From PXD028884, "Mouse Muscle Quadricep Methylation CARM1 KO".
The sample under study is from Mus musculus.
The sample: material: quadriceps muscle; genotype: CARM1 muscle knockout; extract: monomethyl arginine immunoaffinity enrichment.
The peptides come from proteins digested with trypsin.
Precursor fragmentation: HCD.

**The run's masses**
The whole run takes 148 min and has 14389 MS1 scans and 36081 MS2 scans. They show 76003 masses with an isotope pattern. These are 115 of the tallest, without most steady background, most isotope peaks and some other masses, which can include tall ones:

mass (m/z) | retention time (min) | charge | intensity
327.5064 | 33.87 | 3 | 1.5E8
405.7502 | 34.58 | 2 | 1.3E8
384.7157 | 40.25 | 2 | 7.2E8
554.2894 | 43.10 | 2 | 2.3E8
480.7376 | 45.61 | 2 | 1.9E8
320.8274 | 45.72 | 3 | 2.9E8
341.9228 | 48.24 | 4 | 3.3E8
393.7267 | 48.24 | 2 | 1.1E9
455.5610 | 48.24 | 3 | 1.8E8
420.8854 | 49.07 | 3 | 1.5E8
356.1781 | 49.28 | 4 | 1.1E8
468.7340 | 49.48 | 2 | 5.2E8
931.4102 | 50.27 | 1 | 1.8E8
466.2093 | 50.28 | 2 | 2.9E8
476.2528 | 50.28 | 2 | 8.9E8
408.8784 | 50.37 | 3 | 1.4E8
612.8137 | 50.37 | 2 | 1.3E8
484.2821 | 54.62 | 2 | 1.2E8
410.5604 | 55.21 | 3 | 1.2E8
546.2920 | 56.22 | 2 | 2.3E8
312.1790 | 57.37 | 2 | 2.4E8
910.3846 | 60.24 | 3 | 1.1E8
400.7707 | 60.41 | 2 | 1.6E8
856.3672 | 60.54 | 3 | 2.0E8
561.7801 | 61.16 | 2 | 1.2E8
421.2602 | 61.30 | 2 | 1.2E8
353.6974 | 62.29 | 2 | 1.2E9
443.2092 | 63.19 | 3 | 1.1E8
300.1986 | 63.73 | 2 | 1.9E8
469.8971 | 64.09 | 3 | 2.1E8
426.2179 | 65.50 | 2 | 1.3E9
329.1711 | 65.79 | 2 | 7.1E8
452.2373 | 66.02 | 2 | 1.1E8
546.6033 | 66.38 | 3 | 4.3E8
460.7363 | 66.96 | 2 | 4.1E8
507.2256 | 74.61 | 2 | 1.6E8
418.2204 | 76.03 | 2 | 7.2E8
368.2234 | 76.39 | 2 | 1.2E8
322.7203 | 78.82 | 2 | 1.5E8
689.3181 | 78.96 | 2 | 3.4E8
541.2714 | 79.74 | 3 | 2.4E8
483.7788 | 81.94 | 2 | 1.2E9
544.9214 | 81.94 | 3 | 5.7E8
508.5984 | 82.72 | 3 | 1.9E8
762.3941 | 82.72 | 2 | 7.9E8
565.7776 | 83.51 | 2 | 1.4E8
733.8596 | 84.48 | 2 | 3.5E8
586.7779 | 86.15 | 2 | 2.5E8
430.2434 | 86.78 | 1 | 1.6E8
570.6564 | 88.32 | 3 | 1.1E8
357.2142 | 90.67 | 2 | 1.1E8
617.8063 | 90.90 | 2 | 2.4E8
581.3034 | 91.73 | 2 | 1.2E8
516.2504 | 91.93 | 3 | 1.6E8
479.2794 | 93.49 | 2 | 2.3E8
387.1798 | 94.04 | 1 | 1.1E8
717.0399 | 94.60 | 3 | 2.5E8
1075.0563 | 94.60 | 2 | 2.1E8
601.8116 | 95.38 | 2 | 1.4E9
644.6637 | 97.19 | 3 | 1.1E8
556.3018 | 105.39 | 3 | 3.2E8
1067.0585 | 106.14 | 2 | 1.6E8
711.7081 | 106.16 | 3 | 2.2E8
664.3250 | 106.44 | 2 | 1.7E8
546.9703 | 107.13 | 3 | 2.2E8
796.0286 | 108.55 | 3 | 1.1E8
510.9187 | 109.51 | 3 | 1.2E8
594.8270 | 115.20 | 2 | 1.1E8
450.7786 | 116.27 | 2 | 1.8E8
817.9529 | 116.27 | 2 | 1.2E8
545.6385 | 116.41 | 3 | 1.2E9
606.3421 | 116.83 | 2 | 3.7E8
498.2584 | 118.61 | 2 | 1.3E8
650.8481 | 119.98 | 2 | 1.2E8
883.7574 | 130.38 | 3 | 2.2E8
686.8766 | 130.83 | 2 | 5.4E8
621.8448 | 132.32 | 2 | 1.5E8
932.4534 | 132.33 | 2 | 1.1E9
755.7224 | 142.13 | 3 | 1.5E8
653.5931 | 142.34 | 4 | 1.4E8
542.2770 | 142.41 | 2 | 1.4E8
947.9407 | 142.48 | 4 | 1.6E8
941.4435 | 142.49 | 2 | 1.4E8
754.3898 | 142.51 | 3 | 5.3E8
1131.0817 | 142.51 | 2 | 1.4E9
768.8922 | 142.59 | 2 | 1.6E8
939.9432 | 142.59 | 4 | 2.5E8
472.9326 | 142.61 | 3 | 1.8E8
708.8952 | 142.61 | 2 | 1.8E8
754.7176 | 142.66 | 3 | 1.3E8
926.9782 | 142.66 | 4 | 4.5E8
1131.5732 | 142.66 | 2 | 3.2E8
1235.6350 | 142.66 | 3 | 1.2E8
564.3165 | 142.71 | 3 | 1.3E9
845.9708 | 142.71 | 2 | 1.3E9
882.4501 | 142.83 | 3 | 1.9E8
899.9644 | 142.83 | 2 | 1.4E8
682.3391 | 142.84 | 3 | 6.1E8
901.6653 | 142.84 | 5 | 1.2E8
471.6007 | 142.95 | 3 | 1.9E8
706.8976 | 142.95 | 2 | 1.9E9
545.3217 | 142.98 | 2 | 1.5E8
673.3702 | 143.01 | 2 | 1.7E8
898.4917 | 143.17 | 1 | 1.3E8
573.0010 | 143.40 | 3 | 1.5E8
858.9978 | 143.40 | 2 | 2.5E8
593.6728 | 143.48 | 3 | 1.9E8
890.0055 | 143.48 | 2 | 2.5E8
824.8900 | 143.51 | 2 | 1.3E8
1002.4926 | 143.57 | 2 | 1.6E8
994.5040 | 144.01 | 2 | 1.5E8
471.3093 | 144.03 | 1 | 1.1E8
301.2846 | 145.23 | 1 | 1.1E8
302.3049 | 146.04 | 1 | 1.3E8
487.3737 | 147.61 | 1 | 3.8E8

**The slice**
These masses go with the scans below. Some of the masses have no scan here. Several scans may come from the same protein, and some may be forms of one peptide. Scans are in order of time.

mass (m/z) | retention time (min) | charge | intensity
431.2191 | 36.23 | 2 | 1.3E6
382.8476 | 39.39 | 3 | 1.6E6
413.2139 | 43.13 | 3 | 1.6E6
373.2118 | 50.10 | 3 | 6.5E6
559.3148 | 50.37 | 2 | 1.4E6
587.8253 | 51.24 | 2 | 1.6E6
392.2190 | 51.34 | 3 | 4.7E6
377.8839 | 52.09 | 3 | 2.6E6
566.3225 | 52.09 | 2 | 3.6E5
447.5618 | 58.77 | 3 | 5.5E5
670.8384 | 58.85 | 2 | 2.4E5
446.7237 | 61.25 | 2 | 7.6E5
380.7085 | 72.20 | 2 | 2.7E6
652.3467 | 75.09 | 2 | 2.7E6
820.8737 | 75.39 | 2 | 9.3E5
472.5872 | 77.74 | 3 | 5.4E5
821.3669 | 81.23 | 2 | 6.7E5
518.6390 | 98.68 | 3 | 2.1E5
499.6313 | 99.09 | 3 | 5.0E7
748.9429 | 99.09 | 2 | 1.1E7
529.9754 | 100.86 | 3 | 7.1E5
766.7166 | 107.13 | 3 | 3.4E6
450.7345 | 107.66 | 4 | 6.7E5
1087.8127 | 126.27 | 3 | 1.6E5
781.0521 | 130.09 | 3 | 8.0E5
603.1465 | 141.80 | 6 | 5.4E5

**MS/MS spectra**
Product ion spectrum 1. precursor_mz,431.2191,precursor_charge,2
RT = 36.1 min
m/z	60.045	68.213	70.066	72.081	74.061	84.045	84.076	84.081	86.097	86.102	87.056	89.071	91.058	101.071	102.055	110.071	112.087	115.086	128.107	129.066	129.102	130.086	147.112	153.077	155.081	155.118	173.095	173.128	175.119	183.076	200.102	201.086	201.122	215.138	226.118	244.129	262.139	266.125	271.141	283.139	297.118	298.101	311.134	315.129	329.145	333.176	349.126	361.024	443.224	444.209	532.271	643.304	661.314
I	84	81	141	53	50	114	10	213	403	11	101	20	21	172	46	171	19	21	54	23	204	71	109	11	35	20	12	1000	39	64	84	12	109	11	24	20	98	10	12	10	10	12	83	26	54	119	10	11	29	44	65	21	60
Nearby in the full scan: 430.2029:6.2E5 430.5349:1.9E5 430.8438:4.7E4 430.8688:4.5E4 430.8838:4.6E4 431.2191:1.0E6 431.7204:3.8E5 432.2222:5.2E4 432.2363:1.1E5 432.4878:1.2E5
Fragment ions: 147.112 (y1), 262.139 (y2), 333.176 (y3), 532.271 (y5), 661.314 (y6), 201.122 (b2), 129.102 (y1-H2O), 130.086 (y1-NH3), 244.129 (y2-H2O), 443.224 (y4-H2O), 444.209 (y4-NH3), 643.304 (y6-H2O), 60.045 (a1), 173.128 (a2), 183.076 (int(EA-H2O)), 200.102 (int(AQ)), 201.086 (int(EA)), 271.141 (int(AQA)), 311.134 (int(EAQ-H2O)), 315.129 (int(QAD)), 329.145 (int(EAQ)), 84.045 (E-H2O immonium), 84.081 (K-NH3 immonium), 86.097 (L/I immonium), 101.071 (Q immonium), 102.055 (E immonium)
Proposed peptides:
  SLEAQADK, probability 99%
From: Tropomyosin beta chain (Tpm2, P58774)

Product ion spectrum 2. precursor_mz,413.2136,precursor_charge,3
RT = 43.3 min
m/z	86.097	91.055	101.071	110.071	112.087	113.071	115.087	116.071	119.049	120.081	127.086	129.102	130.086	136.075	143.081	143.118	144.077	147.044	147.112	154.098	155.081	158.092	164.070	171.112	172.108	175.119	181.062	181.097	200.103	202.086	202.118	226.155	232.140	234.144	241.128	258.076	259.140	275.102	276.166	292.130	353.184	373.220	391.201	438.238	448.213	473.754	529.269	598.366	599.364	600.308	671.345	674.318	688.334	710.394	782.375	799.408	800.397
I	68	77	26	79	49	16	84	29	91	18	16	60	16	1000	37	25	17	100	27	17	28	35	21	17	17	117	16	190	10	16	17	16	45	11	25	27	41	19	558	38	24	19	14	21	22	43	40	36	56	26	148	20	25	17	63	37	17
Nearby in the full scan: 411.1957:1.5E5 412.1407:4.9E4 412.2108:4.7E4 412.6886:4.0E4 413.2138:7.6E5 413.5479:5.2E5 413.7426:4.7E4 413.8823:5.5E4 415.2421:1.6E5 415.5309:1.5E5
Fragment ions: 175.119 (y1), 276.166 (y2), 448.213 (y4), 353.184 (y6^2), 438.238 (y8^2), 473.754 (y9^2), 292.130 (b2), 158.092 (y1-NH3), 259.140 (y2-NH3), 688.334 (y6-NH3), 529.269 (y10-NH3^2), 275.102 (b2-NH3), 115.087 (int(AA-CO)), 143.081 (int(AA)), 143.118 (int(AV-CO)), 171.112 (int(AV)), 172.108 (int(QA-CO)), 200.103 (int(QA)), 101.071 (Q immonium), 112.087 (R-NH3 immonium), 136.075 (Y immonium)
Proposed peptides:
  YQAAVSR[+14.0157]GDTR, probability 85%
  none of these, probability 15%
From: Xin actin-binding repeat-containing protein 2 (Xirp2, Q4U4S6)

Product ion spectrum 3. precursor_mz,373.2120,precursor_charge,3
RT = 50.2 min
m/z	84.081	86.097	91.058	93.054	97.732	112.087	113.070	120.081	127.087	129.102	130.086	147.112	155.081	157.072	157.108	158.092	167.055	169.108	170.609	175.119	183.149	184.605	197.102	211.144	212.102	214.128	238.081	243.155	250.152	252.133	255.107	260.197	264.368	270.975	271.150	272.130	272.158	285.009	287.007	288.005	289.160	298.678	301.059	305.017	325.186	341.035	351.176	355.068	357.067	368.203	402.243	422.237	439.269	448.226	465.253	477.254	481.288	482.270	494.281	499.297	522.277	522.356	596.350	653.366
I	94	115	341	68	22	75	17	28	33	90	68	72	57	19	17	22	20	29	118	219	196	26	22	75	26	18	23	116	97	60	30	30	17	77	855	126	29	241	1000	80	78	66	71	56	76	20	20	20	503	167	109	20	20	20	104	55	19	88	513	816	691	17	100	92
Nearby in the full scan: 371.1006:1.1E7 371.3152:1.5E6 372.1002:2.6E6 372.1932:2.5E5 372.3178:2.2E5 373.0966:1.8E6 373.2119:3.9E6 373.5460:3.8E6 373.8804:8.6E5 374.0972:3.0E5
Fragment ions: 175.119 (y1), 289.160 (y2), 402.243 (y3), 499.297 (y4), 250.152 (y4^2), 596.350 (y5), 298.678 (y5^2), 653.366 (y6), 214.128 (b2), 271.150 (b3), 368.203 (b4), 184.605 (b4^2), 465.253 (b5), 522.277 (b6), 157.108 (y1-H2O), 158.092 (y1-NH3), 272.130 (y2-NH3), 481.288 (y4-H2O), 482.270 (y4-NH3), 197.102 (b2-NH3), 351.176 (b4-NH3), 448.226 (b5-NH3), 243.155 (a3), 494.281 (a6), 127.087 (int(GP-CO)), 155.081 (int(GP)), 183.149 (int(PI-CO)), 211.144 (int(PI)), 212.102 (int(GGP)), 252.133 (int(GPP)), 325.186 (int(PIN)), 422.237 (int(PPIN)), 86.097 (L/I immonium), 112.087 (R-NH3 immonium)
Proposed peptides:
  RGGPPGPPINR, probability 99%
From: Eukaryotic translation initiation factor 4 gamma 1 (Eif4g1, Q6NZJ6)

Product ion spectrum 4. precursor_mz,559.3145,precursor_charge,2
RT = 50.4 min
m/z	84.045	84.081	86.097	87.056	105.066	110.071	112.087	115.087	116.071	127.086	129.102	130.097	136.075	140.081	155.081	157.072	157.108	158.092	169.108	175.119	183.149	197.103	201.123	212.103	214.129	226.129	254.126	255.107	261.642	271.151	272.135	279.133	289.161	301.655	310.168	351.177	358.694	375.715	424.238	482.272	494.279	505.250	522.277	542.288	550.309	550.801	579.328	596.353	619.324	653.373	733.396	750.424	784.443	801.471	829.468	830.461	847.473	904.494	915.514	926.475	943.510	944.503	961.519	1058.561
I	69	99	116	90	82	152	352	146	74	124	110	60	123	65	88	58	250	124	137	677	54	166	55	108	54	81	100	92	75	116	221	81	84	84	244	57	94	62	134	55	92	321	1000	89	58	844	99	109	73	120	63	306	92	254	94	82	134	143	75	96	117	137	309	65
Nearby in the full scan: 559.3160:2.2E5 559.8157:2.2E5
Same neutral mass as scan 3, in a different charge state and at about the same time. Shared peaks include that scan's b2, b3, b6, y1, y2, y5 and y6.
Fragment ions: 175.119 (y1), 289.161 (y2), 596.353 (y5), 653.373 (y6), 750.424 (y7), 375.715 (y7^2), 847.473 (y8), 424.238 (y8^2), 904.494 (y9), 961.519 (y10), 214.129 (b2), 271.151 (b3), 522.277 (b6), 261.642 (b6^2), 619.324 (b7), 310.168 (b7^2), 358.694 (b8^2), 829.468 (b9), 943.510 (b10), 157.108 (y1-H2O), 158.092 (y1-NH3), 272.135 (y2-NH3), 482.272 (y4-NH3), 579.328 (y5-NH3), 733.396 (y7-NH3), 197.103 (b2-NH3), 254.126 (b3-NH3), 351.177 (b4-NH3), 505.250 (b6-NH3), 301.655 (b7-NH3^2), 926.475 (b10-NH3), 494.279 (a6), 801.471 (a9), 915.514 (a10), 550.309 (precursor-H2O^2), 550.801 (precursor-NH3^2), 127.086 (int(GP-CO)), 155.081 (int(GP)), 212.103 (int(GGP)), 86.097 (L/I immonium), 87.056 (N immonium), 112.087 (R-NH3 immonium)
Proposed peptides:
  RGGPPGPPINR, probability 99%
From: Eukaryotic translation initiation factor 4 gamma 1 (Eif4g1, Q6NZJ6)

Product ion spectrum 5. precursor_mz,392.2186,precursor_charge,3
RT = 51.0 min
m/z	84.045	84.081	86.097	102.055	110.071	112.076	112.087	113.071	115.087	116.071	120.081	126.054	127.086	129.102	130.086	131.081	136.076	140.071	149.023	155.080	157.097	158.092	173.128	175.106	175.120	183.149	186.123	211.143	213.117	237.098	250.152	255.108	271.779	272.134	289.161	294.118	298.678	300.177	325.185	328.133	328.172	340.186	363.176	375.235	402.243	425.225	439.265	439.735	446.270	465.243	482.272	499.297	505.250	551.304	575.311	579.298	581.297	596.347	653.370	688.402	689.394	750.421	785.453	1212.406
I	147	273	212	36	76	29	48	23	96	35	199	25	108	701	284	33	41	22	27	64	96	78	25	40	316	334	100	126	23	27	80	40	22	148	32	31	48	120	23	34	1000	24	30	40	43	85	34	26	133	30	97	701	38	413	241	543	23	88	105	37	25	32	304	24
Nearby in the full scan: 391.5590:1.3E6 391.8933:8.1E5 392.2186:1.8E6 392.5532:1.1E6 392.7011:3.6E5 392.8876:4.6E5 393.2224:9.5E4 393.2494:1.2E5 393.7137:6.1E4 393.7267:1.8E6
Relative to scan 4, this peptide measures about 57.02 Da heavier. Shared peaks include that scan's y1, y2, y5, y6 and y7. Shifted by that mass: that scan's b3 to 328.172, b6 to 579.298.
Fragment ions: 175.120 (y1), 289.161 (y2), 402.243 (y3), 499.297 (y4), 250.152 (y4^2), 596.347 (y5), 298.678 (y5^2), 653.370 (y6), 750.421 (y7), 328.172 (b3), 425.225 (b4), 213.117 (b4^2), 579.298 (b6), 158.092 (y1-NH3), 272.134 (y2-NH3), 482.272 (y4-NH3), 505.250 (b5-NH3), 300.177 (a3), 551.304 (a6), 127.086 (int(GP-CO)), 155.080 (int(GP)), 183.149 (int(PI-CO)), 211.143 (int(PI)), 325.185 (int(PIN)), 86.097 (L/I immonium), 112.087 (R-NH3 immonium)
Proposed peptides:
  [+57.0215]-RGGPPGPPINR, probability 70%
  none of these, probability 30%
From: Eukaryotic translation initiation factor 4 gamma 1 (Eif4g1, Q6NZJ6), if the peptide is right

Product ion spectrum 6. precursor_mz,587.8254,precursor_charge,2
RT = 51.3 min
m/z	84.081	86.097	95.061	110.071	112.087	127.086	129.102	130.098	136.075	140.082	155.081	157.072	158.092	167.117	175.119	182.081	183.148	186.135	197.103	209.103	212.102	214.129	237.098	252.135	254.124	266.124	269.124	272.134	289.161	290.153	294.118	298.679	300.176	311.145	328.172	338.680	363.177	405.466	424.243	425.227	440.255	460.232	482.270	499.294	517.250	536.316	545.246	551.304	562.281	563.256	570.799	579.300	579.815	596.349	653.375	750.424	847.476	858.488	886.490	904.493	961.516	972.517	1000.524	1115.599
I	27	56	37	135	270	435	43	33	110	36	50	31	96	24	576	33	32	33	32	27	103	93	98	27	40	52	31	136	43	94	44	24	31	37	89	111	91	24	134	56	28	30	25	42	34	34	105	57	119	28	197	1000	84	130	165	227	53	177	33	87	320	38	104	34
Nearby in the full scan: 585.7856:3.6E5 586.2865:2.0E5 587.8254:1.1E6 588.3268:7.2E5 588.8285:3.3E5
Relative to scan 4, this peptide measures about 57.02 Da heavier. The peaks in common include scan 4's y2, y5, y6, y7, y8, y8^2, y9 and y10. Moved by the same mass, divided by the ion's charge: that scan's b3 to 328.172, b6 to 579.300, b6^2 to 290.153, b7^2 to 338.680, b9 to 886.490.
Fragment ions: 175.119 (y1), 289.161 (y2), 499.294 (y4), 596.349 (y5), 298.679 (y5^2), 653.375 (y6), 750.424 (y7), 847.476 (y8), 424.243 (y8^2), 904.493 (y9), 961.516 (y10), 214.129 (b1), 328.172 (b3), 425.227 (b4), 579.300 (b6), 290.153 (b6^2), 338.680 (b7^2), 886.490 (b9), 1000.524 (b10), 158.092 (y1-NH3), 272.134 (y2-NH3), 482.270 (y4-NH3), 254.124 (b2-NH3), 311.145 (b3-NH3), 186.135 (a1), 300.176 (a3), 551.304 (a6), 858.488 (a9), 127.086 (int(GP-CO)), 155.081 (int(GP)), 212.102 (int(GGP)), 252.135 (int(GPP)), 86.097 (L/I immonium), 112.087 (R-NH3 immonium)
Proposed peptides:
  [+57.0215]-RGGPPGPPINR, probability 90%
From: Eukaryotic translation initiation factor 4 gamma 1 (Eif4g1, Q6NZJ6)

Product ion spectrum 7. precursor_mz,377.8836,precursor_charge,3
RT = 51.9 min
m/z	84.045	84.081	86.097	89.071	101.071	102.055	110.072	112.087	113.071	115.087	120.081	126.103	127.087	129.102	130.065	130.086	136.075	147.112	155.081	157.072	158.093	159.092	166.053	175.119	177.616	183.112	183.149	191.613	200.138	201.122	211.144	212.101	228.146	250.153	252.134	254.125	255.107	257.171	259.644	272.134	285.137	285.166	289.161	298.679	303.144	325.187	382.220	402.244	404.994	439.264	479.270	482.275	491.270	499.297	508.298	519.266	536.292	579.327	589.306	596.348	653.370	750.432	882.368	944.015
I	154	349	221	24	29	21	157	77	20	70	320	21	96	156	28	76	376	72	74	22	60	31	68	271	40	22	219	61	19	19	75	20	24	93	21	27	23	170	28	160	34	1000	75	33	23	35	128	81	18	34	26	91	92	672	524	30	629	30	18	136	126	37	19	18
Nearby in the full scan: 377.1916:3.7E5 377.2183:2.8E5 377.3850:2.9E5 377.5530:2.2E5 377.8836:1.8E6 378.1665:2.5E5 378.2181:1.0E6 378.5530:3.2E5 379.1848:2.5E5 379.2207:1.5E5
Against scan 4, the neutral mass is about 14.01 Da heavier. Shared peaks include that scan's y1, y2, y5, y6 and y7. Shifted by that mass: scan 4's b2 to 228.146, b3 to 285.166, b6 to 536.292.
Fragment ions: 175.119 (y1), 289.161 (y2), 402.244 (y3), 499.297 (y4), 250.153 (y4^2), 596.348 (y5), 298.679 (y5^2), 653.370 (y6), 750.432 (y7), 228.146 (b2), 285.166 (b3), 382.220 (b4), 191.613 (b4^2), 479.270 (b5), 536.292 (b6), 158.093 (y1-NH3), 272.134 (y2-NH3), 482.275 (y4-NH3), 579.327 (y5-NH3), 519.266 (b6-NH3), 259.644 (b6-H2O^2), 257.171 (a3), 508.298 (a6), 127.087 (int(GP-CO)), 155.081 (int(GP)), 183.149 (int(PI-CO)), 211.144 (int(PI)), 212.101 (int(GGP)), 252.134 (int(GPP)), 325.187 (int(PIN)), 86.097 (L/I immonium), 112.087 (R-NH3 immonium)
Proposed peptides:
  R[+14.0157]GGPPGPPINR, probability 85%
  none of these, probability 15%
From: Eukaryotic translation initiation factor 4 gamma 1 (Eif4g1, Q6NZJ6)

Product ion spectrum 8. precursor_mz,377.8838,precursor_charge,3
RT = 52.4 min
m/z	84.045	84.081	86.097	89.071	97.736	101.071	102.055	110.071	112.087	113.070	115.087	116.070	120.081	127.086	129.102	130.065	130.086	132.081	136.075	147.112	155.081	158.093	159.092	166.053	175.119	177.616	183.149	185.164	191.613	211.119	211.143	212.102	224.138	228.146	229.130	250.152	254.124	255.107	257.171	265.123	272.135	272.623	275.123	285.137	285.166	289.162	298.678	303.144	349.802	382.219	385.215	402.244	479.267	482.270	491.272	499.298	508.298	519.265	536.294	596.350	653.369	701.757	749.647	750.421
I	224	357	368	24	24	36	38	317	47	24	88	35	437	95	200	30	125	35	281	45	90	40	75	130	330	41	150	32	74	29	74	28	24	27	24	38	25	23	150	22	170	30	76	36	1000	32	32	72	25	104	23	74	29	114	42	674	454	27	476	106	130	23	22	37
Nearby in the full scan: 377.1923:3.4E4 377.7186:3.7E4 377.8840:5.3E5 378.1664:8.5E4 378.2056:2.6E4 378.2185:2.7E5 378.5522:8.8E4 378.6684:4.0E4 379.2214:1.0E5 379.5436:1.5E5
The same precursor as scan 7. The peaks in common include that scan's y2, y3, y4, y4^2, y5, y5^2, y6 and y7.
Fragment ions: 175.119 (y1), 289.162 (y2), 402.244 (y3), 499.298 (y4), 250.152 (y4^2), 596.350 (y5), 298.678 (y5^2), 653.369 (y6), 750.421 (y7), 228.146 (b2), 285.166 (b3), 382.219 (b4), 191.613 (b4^2), 479.267 (b5), 536.294 (b6), 158.093 (y1-NH3), 272.135 (y2-NH3), 385.215 (y3-NH3), 482.270 (y4-NH3), 211.119 (b2-NH3), 519.265 (b6-NH3), 257.171 (a3), 508.298 (a6), 127.086 (int(GP-CO)), 155.081 (int(GP)), 183.149 (int(PI-CO)), 211.143 (int(PI)), 212.102 (int(GGP)), 86.097 (L/I immonium), 112.087 (R-NH3 immonium)
Proposed peptides:
  R[+14.0157]GGPPGPPINR, probability 90%
From: Eukaryotic translation initiation factor 4 gamma 1 (Eif4g1, Q6NZJ6)

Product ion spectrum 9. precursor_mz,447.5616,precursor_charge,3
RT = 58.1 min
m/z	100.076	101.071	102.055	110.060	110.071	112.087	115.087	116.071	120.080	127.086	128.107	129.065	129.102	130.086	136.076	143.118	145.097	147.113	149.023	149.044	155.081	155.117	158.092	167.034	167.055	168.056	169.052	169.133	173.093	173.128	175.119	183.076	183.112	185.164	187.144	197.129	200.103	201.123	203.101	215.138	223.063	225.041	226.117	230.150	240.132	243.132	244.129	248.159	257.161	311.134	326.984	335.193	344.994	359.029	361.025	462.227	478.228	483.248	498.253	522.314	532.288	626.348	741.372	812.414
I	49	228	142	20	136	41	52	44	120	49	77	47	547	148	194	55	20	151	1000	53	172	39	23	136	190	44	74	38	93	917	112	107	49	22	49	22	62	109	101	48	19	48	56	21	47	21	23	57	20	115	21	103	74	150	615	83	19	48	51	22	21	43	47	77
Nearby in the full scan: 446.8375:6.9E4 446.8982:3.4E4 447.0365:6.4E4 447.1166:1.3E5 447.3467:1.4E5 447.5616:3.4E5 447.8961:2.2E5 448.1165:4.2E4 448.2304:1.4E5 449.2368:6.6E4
Compared with scan 1, this peptide measures about 479.24 Da heavier. The peaks in common include that scan's b2 and y1. Moved by the same mass: scan 1's y2 to 741.372 (y6 here), y3 to 812.414 (y7 here).
Fragment ions: 147.113 (y1), 248.159 (y2), 335.193 (y3), 498.253 (y4), 626.348 (y5), 741.372 (y6), 812.414 (y7), 201.123 (b2), 129.102 (y1-H2O), 130.086 (y1-NH3), 230.150 (y2-H2O), 116.071 (y2-NH3^2), 462.227 (y8-NH3^2), 183.112 (b2-H2O), 173.128 (a2), 478.228 (int(ADKY)), 101.071 (Q immonium), 102.055 (E immonium), 136.076 (Y immonium)
Proposed peptides:
  SLEAQADKYSTK, probability 99%
From: Tropomyosin beta chain (Tpm2, P58774)

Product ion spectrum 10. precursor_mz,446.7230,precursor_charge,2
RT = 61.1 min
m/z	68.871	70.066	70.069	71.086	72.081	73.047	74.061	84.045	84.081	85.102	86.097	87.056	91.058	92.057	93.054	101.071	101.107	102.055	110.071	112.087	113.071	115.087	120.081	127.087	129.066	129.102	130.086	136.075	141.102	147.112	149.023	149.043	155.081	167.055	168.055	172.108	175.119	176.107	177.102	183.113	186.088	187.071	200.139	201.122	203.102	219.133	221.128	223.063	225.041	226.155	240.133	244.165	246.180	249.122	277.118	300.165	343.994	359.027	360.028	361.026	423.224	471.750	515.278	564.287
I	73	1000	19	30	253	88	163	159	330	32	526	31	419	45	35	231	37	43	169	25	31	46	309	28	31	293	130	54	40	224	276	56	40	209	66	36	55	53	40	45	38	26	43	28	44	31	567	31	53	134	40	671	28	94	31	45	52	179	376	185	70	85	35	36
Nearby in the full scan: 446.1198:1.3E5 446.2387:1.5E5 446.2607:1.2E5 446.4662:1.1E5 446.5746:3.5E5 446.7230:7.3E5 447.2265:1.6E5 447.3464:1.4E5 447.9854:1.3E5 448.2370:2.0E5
Fragment ions: 147.112 (y1), 244.165 (y2), 515.278 (y5), 249.122 (b2), 129.102 (y1-H2O), 130.086 (y1-NH3), 226.155 (y2-H2O), 74.061 (a1), 221.128 (a2), 70.066 (P immonium), 72.081 (V immonium), 84.045 (E-H2O immonium), 84.081 (K-NH3 immonium), 101.107 (K immonium), 102.055 (E immonium), 120.081 (F immonium)
Proposed peptides:
  TFEGVDPK, probability 90%
From: Rab GDP dissociation inhibitor beta (Gdi2, Q61598)

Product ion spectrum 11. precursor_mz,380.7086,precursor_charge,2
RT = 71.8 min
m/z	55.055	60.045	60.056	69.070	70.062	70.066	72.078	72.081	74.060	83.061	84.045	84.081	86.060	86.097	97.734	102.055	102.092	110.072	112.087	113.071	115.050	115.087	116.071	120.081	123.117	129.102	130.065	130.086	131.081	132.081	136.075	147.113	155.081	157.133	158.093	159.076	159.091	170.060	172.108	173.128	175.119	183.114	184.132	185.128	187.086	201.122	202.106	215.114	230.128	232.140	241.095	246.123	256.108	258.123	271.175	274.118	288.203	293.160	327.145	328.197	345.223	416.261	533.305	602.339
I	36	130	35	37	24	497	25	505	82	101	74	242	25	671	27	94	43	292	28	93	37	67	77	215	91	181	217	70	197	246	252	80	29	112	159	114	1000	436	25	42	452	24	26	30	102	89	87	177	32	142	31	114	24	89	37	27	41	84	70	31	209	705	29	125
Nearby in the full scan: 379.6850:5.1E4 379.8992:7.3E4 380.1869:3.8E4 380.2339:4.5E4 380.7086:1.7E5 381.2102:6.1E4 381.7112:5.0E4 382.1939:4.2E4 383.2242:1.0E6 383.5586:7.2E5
Fragment ions: 175.119 (y1), 288.203 (y2), 416.261 (y4), 602.339 (y5), 159.076 (b2), 158.093 (y1-NH3), 271.175 (y2-NH3), 293.160 (y5-NH3^2), 327.145 (b3-H2O), 131.081 (a2), 60.045 (S immonium), 86.097 (L/I immonium), 112.087 (R-NH3 immonium), 159.091 (W immonium)
Proposed peptides:
  ASWGAIR, probability 75%
  none of these, probability 25%
From: Beta-1,3-galactosyltransferase 4 (B3galt4, Q9Z0F0), if the peptide is right

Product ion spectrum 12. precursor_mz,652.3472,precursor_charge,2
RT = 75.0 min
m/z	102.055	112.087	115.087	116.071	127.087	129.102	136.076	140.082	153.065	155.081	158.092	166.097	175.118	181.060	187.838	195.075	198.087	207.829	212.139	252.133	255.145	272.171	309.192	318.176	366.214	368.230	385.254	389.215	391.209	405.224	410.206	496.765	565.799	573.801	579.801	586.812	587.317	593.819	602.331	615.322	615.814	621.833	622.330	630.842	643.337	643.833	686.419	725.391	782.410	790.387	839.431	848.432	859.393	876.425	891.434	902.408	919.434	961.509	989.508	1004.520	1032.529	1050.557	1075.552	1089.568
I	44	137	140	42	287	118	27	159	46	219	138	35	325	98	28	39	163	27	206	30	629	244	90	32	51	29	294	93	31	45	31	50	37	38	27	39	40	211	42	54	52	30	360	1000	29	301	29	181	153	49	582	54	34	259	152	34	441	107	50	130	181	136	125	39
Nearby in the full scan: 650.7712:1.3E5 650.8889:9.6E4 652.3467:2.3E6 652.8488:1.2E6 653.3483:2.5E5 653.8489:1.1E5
Fragment ions: nothing assigned
Proposed peptides: no confident match

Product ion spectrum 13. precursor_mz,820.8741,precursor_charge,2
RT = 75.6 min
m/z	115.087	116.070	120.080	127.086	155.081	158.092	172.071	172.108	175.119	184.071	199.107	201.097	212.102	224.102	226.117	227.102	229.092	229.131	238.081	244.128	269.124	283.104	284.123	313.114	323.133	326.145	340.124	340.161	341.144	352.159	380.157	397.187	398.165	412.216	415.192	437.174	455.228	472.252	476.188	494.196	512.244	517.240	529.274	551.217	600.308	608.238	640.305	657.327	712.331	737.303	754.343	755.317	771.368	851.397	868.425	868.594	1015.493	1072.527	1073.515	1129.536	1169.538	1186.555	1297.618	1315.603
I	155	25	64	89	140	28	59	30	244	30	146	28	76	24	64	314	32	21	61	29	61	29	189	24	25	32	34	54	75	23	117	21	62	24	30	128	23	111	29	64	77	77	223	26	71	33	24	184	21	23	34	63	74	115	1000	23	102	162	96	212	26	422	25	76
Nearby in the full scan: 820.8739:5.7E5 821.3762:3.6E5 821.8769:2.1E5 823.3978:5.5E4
Fragment ions: 175.119 (y1), 472.252 (y4), 529.274 (y5), 600.308 (y6), 657.327 (y7), 771.368 (y8), 868.425 (y9), 1015.493 (y10), 1072.527 (y11), 1129.536 (y12), 1186.555 (y13), 1315.603 (y14), 172.071 (b3), 229.092 (b4), 326.145 (b5), 158.092 (y1-NH3), 455.228 (y4-NH3), 512.244 (y5-NH3), 640.305 (y7-NH3), 754.343 (y8-NH3), 851.397 (y9-NH3), 1169.538 (y13-NH3), 437.174 (b6-H2O), 494.196 (b7-H2O), 551.217 (b8-H2O), 608.238 (b9-H2O), 755.317 (b10-H2O), 201.097 (a4), 127.086 (int(GP-CO)), 155.081 (int(GP)), 199.107 (int(PE-CO)), 212.102 (int(PN)), 226.117 (int(AGP)), 227.102 (int(PE)), 269.124 (int(PNG)), 284.123 (int(GPE)), 340.161 (int(PNGA)), 341.144 (int(GGPE)), 398.165 (int(PEGGG)), 120.080 (F immonium)
Proposed peptides:
  GGGGPEGGGFPNGAGPAER, probability 99%
From: Polyadenylate-binding protein-interacting protein 1 (Paip1, F6Y616)

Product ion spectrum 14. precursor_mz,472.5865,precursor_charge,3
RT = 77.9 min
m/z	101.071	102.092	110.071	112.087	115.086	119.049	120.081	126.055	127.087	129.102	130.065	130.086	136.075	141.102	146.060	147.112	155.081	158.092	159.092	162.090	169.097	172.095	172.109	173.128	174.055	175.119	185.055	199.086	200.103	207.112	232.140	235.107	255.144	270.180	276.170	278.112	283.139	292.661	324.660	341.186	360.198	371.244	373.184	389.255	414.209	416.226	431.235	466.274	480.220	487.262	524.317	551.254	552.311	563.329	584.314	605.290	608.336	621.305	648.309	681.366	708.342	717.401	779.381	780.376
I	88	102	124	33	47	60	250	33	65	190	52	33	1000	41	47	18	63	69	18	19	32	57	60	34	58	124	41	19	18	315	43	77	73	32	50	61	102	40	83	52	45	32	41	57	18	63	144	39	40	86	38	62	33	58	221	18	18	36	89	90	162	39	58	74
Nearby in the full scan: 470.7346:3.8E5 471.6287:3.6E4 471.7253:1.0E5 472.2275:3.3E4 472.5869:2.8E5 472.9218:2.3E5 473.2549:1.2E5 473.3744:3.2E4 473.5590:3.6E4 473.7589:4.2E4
Fragment ions: nothing assigned
Proposed peptides: no confident match

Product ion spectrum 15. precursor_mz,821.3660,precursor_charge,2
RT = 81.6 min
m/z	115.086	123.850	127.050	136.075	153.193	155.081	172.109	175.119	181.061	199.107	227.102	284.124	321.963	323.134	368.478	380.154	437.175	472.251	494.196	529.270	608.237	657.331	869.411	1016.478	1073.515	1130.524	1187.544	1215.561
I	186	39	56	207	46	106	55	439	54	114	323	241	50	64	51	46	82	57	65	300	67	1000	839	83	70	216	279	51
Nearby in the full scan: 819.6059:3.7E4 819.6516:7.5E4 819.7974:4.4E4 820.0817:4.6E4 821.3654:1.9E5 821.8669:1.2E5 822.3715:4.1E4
Relative to scan 13, the neutral mass is about 0.98 Da heavier. The peaks in common include that scan's y1, y4, y5 and y7. Shifted by that mass: that scan's y9 to 869.411, y10 to 1016.478, y12 to 1130.524, y13 to 1187.544.
Fragment ions: 175.119 (y1), 472.251 (y4), 529.270 (y5), 657.331 (y7), 869.411 (y9), 1016.478 (y10), 1130.524 (y12), 1187.544 (y13), 437.175 (b6-H2O), 494.196 (b7-H2O), 608.237 (b9-H2O), 155.081 (int(GP)), 199.107 (int(PE-CO)), 227.102 (int(PE)), 284.124 (int(GPE))
Proposed peptides:
  GGGGPEGGGFPN[+0.9840]GAGPAER, probability 99%
From: Polyadenylate-binding protein-interacting protein 1 (Paip1, F6Y616)

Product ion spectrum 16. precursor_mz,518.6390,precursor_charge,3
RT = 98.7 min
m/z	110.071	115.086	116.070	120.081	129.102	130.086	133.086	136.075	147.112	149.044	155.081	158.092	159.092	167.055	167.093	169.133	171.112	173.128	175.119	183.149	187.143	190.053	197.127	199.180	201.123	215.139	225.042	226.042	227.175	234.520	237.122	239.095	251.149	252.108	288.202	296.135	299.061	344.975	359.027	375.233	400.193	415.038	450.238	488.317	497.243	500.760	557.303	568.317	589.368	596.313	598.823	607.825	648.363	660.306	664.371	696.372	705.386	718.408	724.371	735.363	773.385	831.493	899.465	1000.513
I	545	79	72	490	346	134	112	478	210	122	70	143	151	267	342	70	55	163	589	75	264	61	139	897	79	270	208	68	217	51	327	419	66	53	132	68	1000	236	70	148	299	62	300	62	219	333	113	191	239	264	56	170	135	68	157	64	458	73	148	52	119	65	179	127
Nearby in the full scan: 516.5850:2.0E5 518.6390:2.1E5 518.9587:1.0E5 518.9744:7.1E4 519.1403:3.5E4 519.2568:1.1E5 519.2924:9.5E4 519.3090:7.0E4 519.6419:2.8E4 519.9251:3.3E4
Fragment ions: 175.119 (y1), 648.363 (y6), 705.386 (y7), 899.465 (y8), 450.238 (y8^2), 1000.513 (y9), 500.760 (y9^2), 557.303 (y10^2), 607.825 (y11^2), 664.371 (y12^2), 227.175 (b2), 158.092 (y1-NH3), 598.823 (y11-H2O^2), 199.180 (a2), 110.071 (H immonium)
Proposed peptides:
  LILTLTH[+57.0215]GSVVSTR, probability 90%
From: Fatty acid-binding protein, heart (Fabp3, P11404)

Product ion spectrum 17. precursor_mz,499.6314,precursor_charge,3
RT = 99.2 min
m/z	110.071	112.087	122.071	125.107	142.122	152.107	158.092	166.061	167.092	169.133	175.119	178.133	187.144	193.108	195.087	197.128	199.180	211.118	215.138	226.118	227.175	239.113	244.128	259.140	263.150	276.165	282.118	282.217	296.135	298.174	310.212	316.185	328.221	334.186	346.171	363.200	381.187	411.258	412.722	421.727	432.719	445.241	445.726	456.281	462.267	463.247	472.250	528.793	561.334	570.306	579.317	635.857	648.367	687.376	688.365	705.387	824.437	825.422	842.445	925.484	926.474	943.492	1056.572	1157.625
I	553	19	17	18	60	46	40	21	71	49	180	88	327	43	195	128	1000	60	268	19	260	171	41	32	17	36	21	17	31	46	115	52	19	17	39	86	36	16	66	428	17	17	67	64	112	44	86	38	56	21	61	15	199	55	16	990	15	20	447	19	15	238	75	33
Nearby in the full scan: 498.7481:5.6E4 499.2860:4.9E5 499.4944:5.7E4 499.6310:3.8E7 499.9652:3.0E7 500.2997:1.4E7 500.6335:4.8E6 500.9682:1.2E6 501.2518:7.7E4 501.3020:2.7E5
Compared with scan 16, this peptide measures about 57.02 Da lighter. The peaks in common include scan 16's b2, y1, y6 and y7. Moved by the same mass, divided by the ion's charge: scan 16's y8 to 842.445, y8^2 to 421.727, y9 to 943.492, y9^2 to 472.250, y10^2 to 528.793.
Fragment ions: 175.119 (y1), 276.165 (y2), 363.200 (y3), 462.267 (y4), 561.334 (y5), 648.367 (y6), 705.387 (y7), 842.445 (y8), 421.727 (y8^2), 943.492 (y9), 472.250 (y9^2), 1056.572 (y10), 528.793 (y10^2), 1157.625 (y11), 579.317 (y11^2), 635.857 (y12^2), 227.175 (b2), 158.092 (y1-NH3), 259.140 (y2-NH3), 346.171 (y3-NH3), 445.241 (y4-NH3), 687.376 (y7-H2O), 688.365 (y7-NH3), 824.437 (y8-H2O), 825.422 (y8-NH3), 412.722 (y8-H2O^2), 925.484 (y9-H2O), 926.474 (y9-NH3), 463.247 (y9-H2O^2), 570.306 (y11-H2O^2), 199.180 (a2), 167.092 (int(HG-CO)), 187.144 (int(LT-CO)), 195.087 (int(HG)), 197.128 (int(LT-H2O)), 211.118 (int(TH-CO)), 215.138 (int(LT)), 226.118 (int(GSV-H2O)), 239.113 (int(TH)), 244.128 (int(GSV)), 282.118 (int(HGS)), 296.135 (int(THG)), 298.174 (int(TLT-H2O)), 310.212 (int(ILT-H2O)), 316.185 (int(TLT)), 328.221 (int(ILT)), 381.187 (int(HGSV)), 110.071 (H immonium), 112.087 (R-NH3 immonium)
Proposed peptides:
  LILTLTHGSVVSTR, probability 99%
From: Fatty acid-binding protein, heart (Fabp3, P11404)

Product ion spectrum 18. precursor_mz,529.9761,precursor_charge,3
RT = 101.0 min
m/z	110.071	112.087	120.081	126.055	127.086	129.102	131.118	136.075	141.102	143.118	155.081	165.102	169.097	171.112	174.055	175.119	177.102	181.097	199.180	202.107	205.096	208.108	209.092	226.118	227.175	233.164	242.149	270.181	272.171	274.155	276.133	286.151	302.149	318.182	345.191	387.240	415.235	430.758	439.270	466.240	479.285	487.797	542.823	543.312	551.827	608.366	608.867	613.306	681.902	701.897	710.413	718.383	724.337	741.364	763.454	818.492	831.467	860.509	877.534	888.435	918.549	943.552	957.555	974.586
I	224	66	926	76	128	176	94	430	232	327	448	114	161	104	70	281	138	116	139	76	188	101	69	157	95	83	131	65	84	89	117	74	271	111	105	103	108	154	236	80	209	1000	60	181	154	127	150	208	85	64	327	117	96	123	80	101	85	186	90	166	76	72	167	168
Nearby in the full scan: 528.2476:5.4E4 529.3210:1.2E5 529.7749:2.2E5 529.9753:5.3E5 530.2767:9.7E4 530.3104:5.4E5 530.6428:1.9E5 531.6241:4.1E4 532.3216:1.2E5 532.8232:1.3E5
Fragment ions: 175.119 (y1), 272.171 (y2), 877.534 (y7), 439.270 (y7^2), 974.586 (y8), 487.797 (y8^2), 551.827 (y9^2), 608.366 (y10^2), 681.902 (y11^2), 710.413 (y12^2), 169.097 (b2), 226.118 (b3), 763.454 (y6-NH3), 860.509 (y7-NH3), 430.758 (y7-NH3^2), 957.555 (y8-NH3), 479.285 (y8-NH3^2), 543.312 (y9-NH3^2), 701.897 (y12-NH3^2), 208.108 (b3-H2O), 141.102 (a2), 127.086 (int(PG-CO)), 155.081 (int(PG)), 177.102 (int(GF-CO)), 205.096 (int(GF)), 242.149 (int(LQ)), 302.149 (int(PGF)), 318.182 (int(GFL)), 415.235 (int(PGFL)), 112.087 (R-NH3 immonium), 120.081 (F immonium), 608.867 (y10^2 iso1)
Proposed peptides:
  APGFLQPPPLR[+14.0157]QPR, probability 85%
  none of these, probability 15%
From: Polyadenylate-binding protein-interacting protein 1 (Paip1, F6Y616)

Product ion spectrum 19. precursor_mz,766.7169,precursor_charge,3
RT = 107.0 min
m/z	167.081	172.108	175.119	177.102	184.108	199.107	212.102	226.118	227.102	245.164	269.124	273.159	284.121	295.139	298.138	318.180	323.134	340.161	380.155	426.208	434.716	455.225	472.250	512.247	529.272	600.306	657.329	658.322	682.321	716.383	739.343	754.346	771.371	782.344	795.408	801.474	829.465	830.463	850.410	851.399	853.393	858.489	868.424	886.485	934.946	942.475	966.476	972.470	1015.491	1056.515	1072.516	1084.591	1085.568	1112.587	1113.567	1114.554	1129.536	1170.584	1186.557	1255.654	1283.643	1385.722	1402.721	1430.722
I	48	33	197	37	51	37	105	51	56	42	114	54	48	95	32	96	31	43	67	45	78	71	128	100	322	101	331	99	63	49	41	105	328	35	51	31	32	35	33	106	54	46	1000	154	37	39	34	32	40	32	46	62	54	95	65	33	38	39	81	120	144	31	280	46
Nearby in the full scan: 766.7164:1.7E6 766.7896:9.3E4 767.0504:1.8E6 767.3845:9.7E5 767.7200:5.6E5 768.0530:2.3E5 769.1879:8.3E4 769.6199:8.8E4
Against scan 13, the neutral mass is about 657.40 Da heavier. The peaks in common include scan 13's y6, y7, y8, y9, y10, y11, y12 and y13. Shifted by that mass: scan 13's b3 to 829.465 (b9 here), b4 to 886.485 (b10 here).
Fragment ions: 175.119 (y1), 472.250 (y4), 529.272 (y5), 600.306 (y6), 657.329 (y7), 771.371 (y8), 868.424 (y9), 434.716 (y9^2), 1015.491 (y10), 1072.516 (y11), 1129.536 (y12), 1186.557 (y13), 318.180 (b3), 829.465 (b9), 886.485 (b10), 1112.587 (b12), 1283.643 (b15), 1430.722 (b16), 455.225 (y4-NH3), 512.247 (y5-NH3), 754.346 (y8-NH3), 850.410 (y9-H2O), 851.399 (y9-NH3), 801.474 (a9), 858.489 (a10), 1084.591 (a12), 1255.654 (a15), 1402.721 (a16), 184.108 (int(PN-CO)), 199.107 (int(PE-CO)), 212.102 (int(PN)), 226.118 (int(AGP)), 227.102 (int(PE)), 269.124 (int(PNG)), 284.121 (int(GPE)), 298.138 (int(PAE)), 340.161 (int(PNGA))
Proposed peptides:
  GLFLGR[+14.0157]GGGGPEGGGFPNGAGPAER, probability 80%
  none of these, probability 20%
From: Polyadenylate-binding protein-interacting protein 1 (Paip1, F6Y616), if the peptide is right

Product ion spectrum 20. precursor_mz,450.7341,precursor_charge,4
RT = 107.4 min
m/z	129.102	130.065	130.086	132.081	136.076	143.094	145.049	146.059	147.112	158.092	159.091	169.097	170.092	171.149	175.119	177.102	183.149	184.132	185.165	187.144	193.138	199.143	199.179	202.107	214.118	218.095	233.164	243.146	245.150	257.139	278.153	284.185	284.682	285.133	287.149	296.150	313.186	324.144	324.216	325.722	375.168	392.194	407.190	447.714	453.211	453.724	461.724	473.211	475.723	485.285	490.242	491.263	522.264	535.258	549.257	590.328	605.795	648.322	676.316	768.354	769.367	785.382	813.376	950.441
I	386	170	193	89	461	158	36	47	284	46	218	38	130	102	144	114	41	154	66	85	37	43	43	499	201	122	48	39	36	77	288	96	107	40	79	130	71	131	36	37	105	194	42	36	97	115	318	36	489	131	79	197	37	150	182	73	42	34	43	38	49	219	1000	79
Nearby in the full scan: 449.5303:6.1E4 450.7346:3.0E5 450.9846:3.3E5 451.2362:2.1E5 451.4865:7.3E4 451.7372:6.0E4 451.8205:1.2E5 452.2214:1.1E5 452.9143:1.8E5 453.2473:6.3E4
Fragment ions: 147.112 (y1), 278.153 (y2), 392.194 (y3), 491.263 (y4), 590.328 (y5), 490.242 (b3), 676.316 (b4), 813.376 (b5), 407.190 (b5^2), 950.441 (b6), 475.723 (b6^2), 549.257 (b7^2), 605.795 (b8^2), 129.102 (y1-H2O), 130.086 (y1-NH3), 375.168 (y3-NH3), 473.211 (b3-NH3), 177.102 (a1), 648.322 (a4), 785.382 (a5), 171.149 (int(VV-CO)), 199.143 (int(VV)), 214.118 (int(VN)), 257.139 (int(HF-CO)), 285.133 (int(HF)), 296.150 (int(WH-CO)), 313.186 (int(VVN)), 324.144 (int(WH)), 159.091 (W immonium)
Proposed peptides:
  [+57.0215]-FREWHHFLVVNMK, probability 65%
  FRE[+57.0215]WHHFLVVNMK, probability 5%
  none of these, probability 30%
Same sequence; the site is what is uncertain.
From: Phosphatidylethanolamine-binding protein 1 (Pebp1, P70296), if the peptide is right

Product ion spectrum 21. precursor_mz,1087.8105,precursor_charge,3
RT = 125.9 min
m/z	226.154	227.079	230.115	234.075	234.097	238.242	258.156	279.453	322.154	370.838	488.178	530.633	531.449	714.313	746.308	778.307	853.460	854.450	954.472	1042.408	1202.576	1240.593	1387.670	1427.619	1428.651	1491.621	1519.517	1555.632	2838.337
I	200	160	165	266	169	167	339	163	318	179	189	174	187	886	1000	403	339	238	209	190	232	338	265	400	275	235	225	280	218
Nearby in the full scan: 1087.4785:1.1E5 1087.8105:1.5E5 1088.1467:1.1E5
Fragment ions: nothing assigned
Proposed peptides: no reliable match

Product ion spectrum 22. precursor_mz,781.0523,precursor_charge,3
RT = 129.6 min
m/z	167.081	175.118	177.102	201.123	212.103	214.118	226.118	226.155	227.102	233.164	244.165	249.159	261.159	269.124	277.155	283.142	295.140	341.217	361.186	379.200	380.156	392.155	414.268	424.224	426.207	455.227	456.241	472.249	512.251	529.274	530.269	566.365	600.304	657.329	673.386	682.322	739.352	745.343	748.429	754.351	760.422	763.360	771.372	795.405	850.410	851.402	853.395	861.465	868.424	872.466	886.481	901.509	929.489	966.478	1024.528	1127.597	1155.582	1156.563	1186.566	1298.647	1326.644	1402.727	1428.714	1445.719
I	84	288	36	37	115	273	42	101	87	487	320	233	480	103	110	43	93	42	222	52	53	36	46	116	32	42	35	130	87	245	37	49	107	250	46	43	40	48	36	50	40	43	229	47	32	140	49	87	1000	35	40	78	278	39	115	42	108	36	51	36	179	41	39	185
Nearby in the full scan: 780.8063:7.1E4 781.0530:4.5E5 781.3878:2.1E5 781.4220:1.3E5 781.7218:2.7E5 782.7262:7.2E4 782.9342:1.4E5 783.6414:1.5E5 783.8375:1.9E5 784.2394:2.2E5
Fragment ions: 175.118 (y1), 472.249 (y4), 529.274 (y5), 600.304 (y6), 657.329 (y7), 771.372 (y8), 868.424 (y9), 1186.566 (y13), 872.466 (b9), 929.489 (b10), 1155.582 (b12), 1326.644 (b15), 455.227 (y4-NH3), 512.251 (y5-NH3), 754.351 (y8-NH3), 850.410 (y9-H2O), 851.402 (y9-NH3), 426.207 (y9-NH3^2), 456.241 (b10-H2O^2), 1127.597 (a12), 1298.647 (a15), 212.103 (int(PN)), 226.118 (int(AGP)), 227.102 (int(PE)), 233.164 (int(LF-CO)), 261.159 (int(LF)), 269.124 (int(PNG))
Proposed peptides:
  [+57.0215]-GLFLGRGGGGPEGGGFPNGAGPAER, probability 30%
  none of these, probability 70%
From: Polyadenylate-binding protein-interacting protein 1 (Paip1, F6Y616), if the peptide is right

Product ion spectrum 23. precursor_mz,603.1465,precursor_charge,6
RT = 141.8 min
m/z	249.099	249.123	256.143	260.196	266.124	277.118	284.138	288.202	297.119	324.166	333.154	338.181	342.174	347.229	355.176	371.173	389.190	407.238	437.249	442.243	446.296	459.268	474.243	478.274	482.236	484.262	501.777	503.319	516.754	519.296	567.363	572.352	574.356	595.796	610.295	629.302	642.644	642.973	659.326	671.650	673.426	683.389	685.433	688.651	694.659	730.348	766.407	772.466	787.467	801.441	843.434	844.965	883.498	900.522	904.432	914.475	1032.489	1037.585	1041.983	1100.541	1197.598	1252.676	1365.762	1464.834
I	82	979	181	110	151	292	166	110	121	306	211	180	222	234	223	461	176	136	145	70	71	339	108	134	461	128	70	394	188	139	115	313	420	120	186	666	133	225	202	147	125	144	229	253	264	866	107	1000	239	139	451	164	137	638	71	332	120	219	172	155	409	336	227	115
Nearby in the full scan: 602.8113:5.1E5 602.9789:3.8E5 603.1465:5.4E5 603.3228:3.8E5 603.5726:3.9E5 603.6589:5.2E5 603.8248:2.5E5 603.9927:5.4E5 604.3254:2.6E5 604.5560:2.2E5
Fragment ions: 260.196 (y2), 347.229 (y3), 446.296 (y4), 503.319 (y5), 574.356 (y6), 673.426 (y7), 787.467 (y8), 407.238 (b4), 478.274 (b5), 1032.489 (b10), 516.754 (b10^2), 659.326 (b12^2), 642.644 (b18^3), 671.650 (b19^3), 642.973 (b18^3 iso1)
Proposed peptides:
  LGVHALSC[+57.0215]HGWVLGEHGDSSVPVWSGVNVAGVSLK at M+3, probability 90%
From: L-lactate dehydrogenase A chain (Ldha, P06151)

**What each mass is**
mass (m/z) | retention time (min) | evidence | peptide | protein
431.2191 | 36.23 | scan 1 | SLEAQADK | Tpm2
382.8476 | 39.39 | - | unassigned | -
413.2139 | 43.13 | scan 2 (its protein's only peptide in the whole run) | YQAAVSR[+14.0157]GDTR | Xirp2 (rests on one peptide)
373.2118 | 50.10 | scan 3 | RGGPPGPPINR | Eif4g1
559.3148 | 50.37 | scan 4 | RGGPPGPPINR | Eif4g1
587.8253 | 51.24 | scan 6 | [+57.0215]-RGGPPGPPINR | Eif4g1
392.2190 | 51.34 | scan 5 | [+57.0215]-RGGPPGPPINR (uncertain) | Eif4g1, if the peptide is right
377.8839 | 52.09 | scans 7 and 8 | R[+14.0157]GGPPGPPINR | Eif4g1
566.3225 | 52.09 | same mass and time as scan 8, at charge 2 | R[+14.0157]GGPPGPPINR | Eif4g1
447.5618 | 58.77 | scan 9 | SLEAQADKYSTK | Tpm2
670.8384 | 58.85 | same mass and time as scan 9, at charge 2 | SLEAQADKYSTK | Tpm2
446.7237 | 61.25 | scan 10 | TFEGVDPK | Gdi2
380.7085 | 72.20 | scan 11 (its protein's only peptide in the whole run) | ASWGAIR (uncertain) | B3galt4, if the peptide is right (rests on one peptide)
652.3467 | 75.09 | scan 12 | unassigned | -
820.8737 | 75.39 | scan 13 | GGGGPEGGGFPNGAGPAER | Paip1
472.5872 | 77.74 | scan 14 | unassigned | -
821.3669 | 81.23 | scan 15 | GGGGPEGGGFPN[+0.9840]GAGPAER | Paip1
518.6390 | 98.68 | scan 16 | LILTLTH[+57.0215]GSVVSTR | Fabp3
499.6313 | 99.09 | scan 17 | LILTLTHGSVVSTR | Fabp3
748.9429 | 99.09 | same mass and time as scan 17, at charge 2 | LILTLTHGSVVSTR | Fabp3
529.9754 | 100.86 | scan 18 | APGFLQPPPLR[+14.0157]QPR | Paip1
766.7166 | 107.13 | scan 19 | GLFLGR[+14.0157]GGGGPEGGGFPNGAGPAER (uncertain) | Paip1, if the peptide is right
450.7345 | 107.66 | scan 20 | [+57.0215]-FREWHHFLVVNMK (uncertain) | Pebp1, if the peptide is right
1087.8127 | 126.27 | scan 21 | unassigned | -
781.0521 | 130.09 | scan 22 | [+57.0215]-GLFLGRGGGGPEGGGFPNGAGPAER (only a guess) | Paip1, if the peptide is right
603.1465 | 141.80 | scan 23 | LGVHALSC[+57.0215]HGWVLGEHGDSSVPVWSGVNVAGVSLK at M+3 | Ldha

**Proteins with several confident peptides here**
- Scans 1 and 9: 2 peptides of Tropomyosin beta chain (Tpm2, P58774). These scans cover residues 206-217 of its 284 residues.
- Scans 13, 15 and 18: 2 peptides of Polyadenylate-binding protein-interacting protein 1 (Paip1, F6Y616). These scans cover residues 24-42 and 55-68 of its 484 residues. Scans 19 and 22 may belong here too.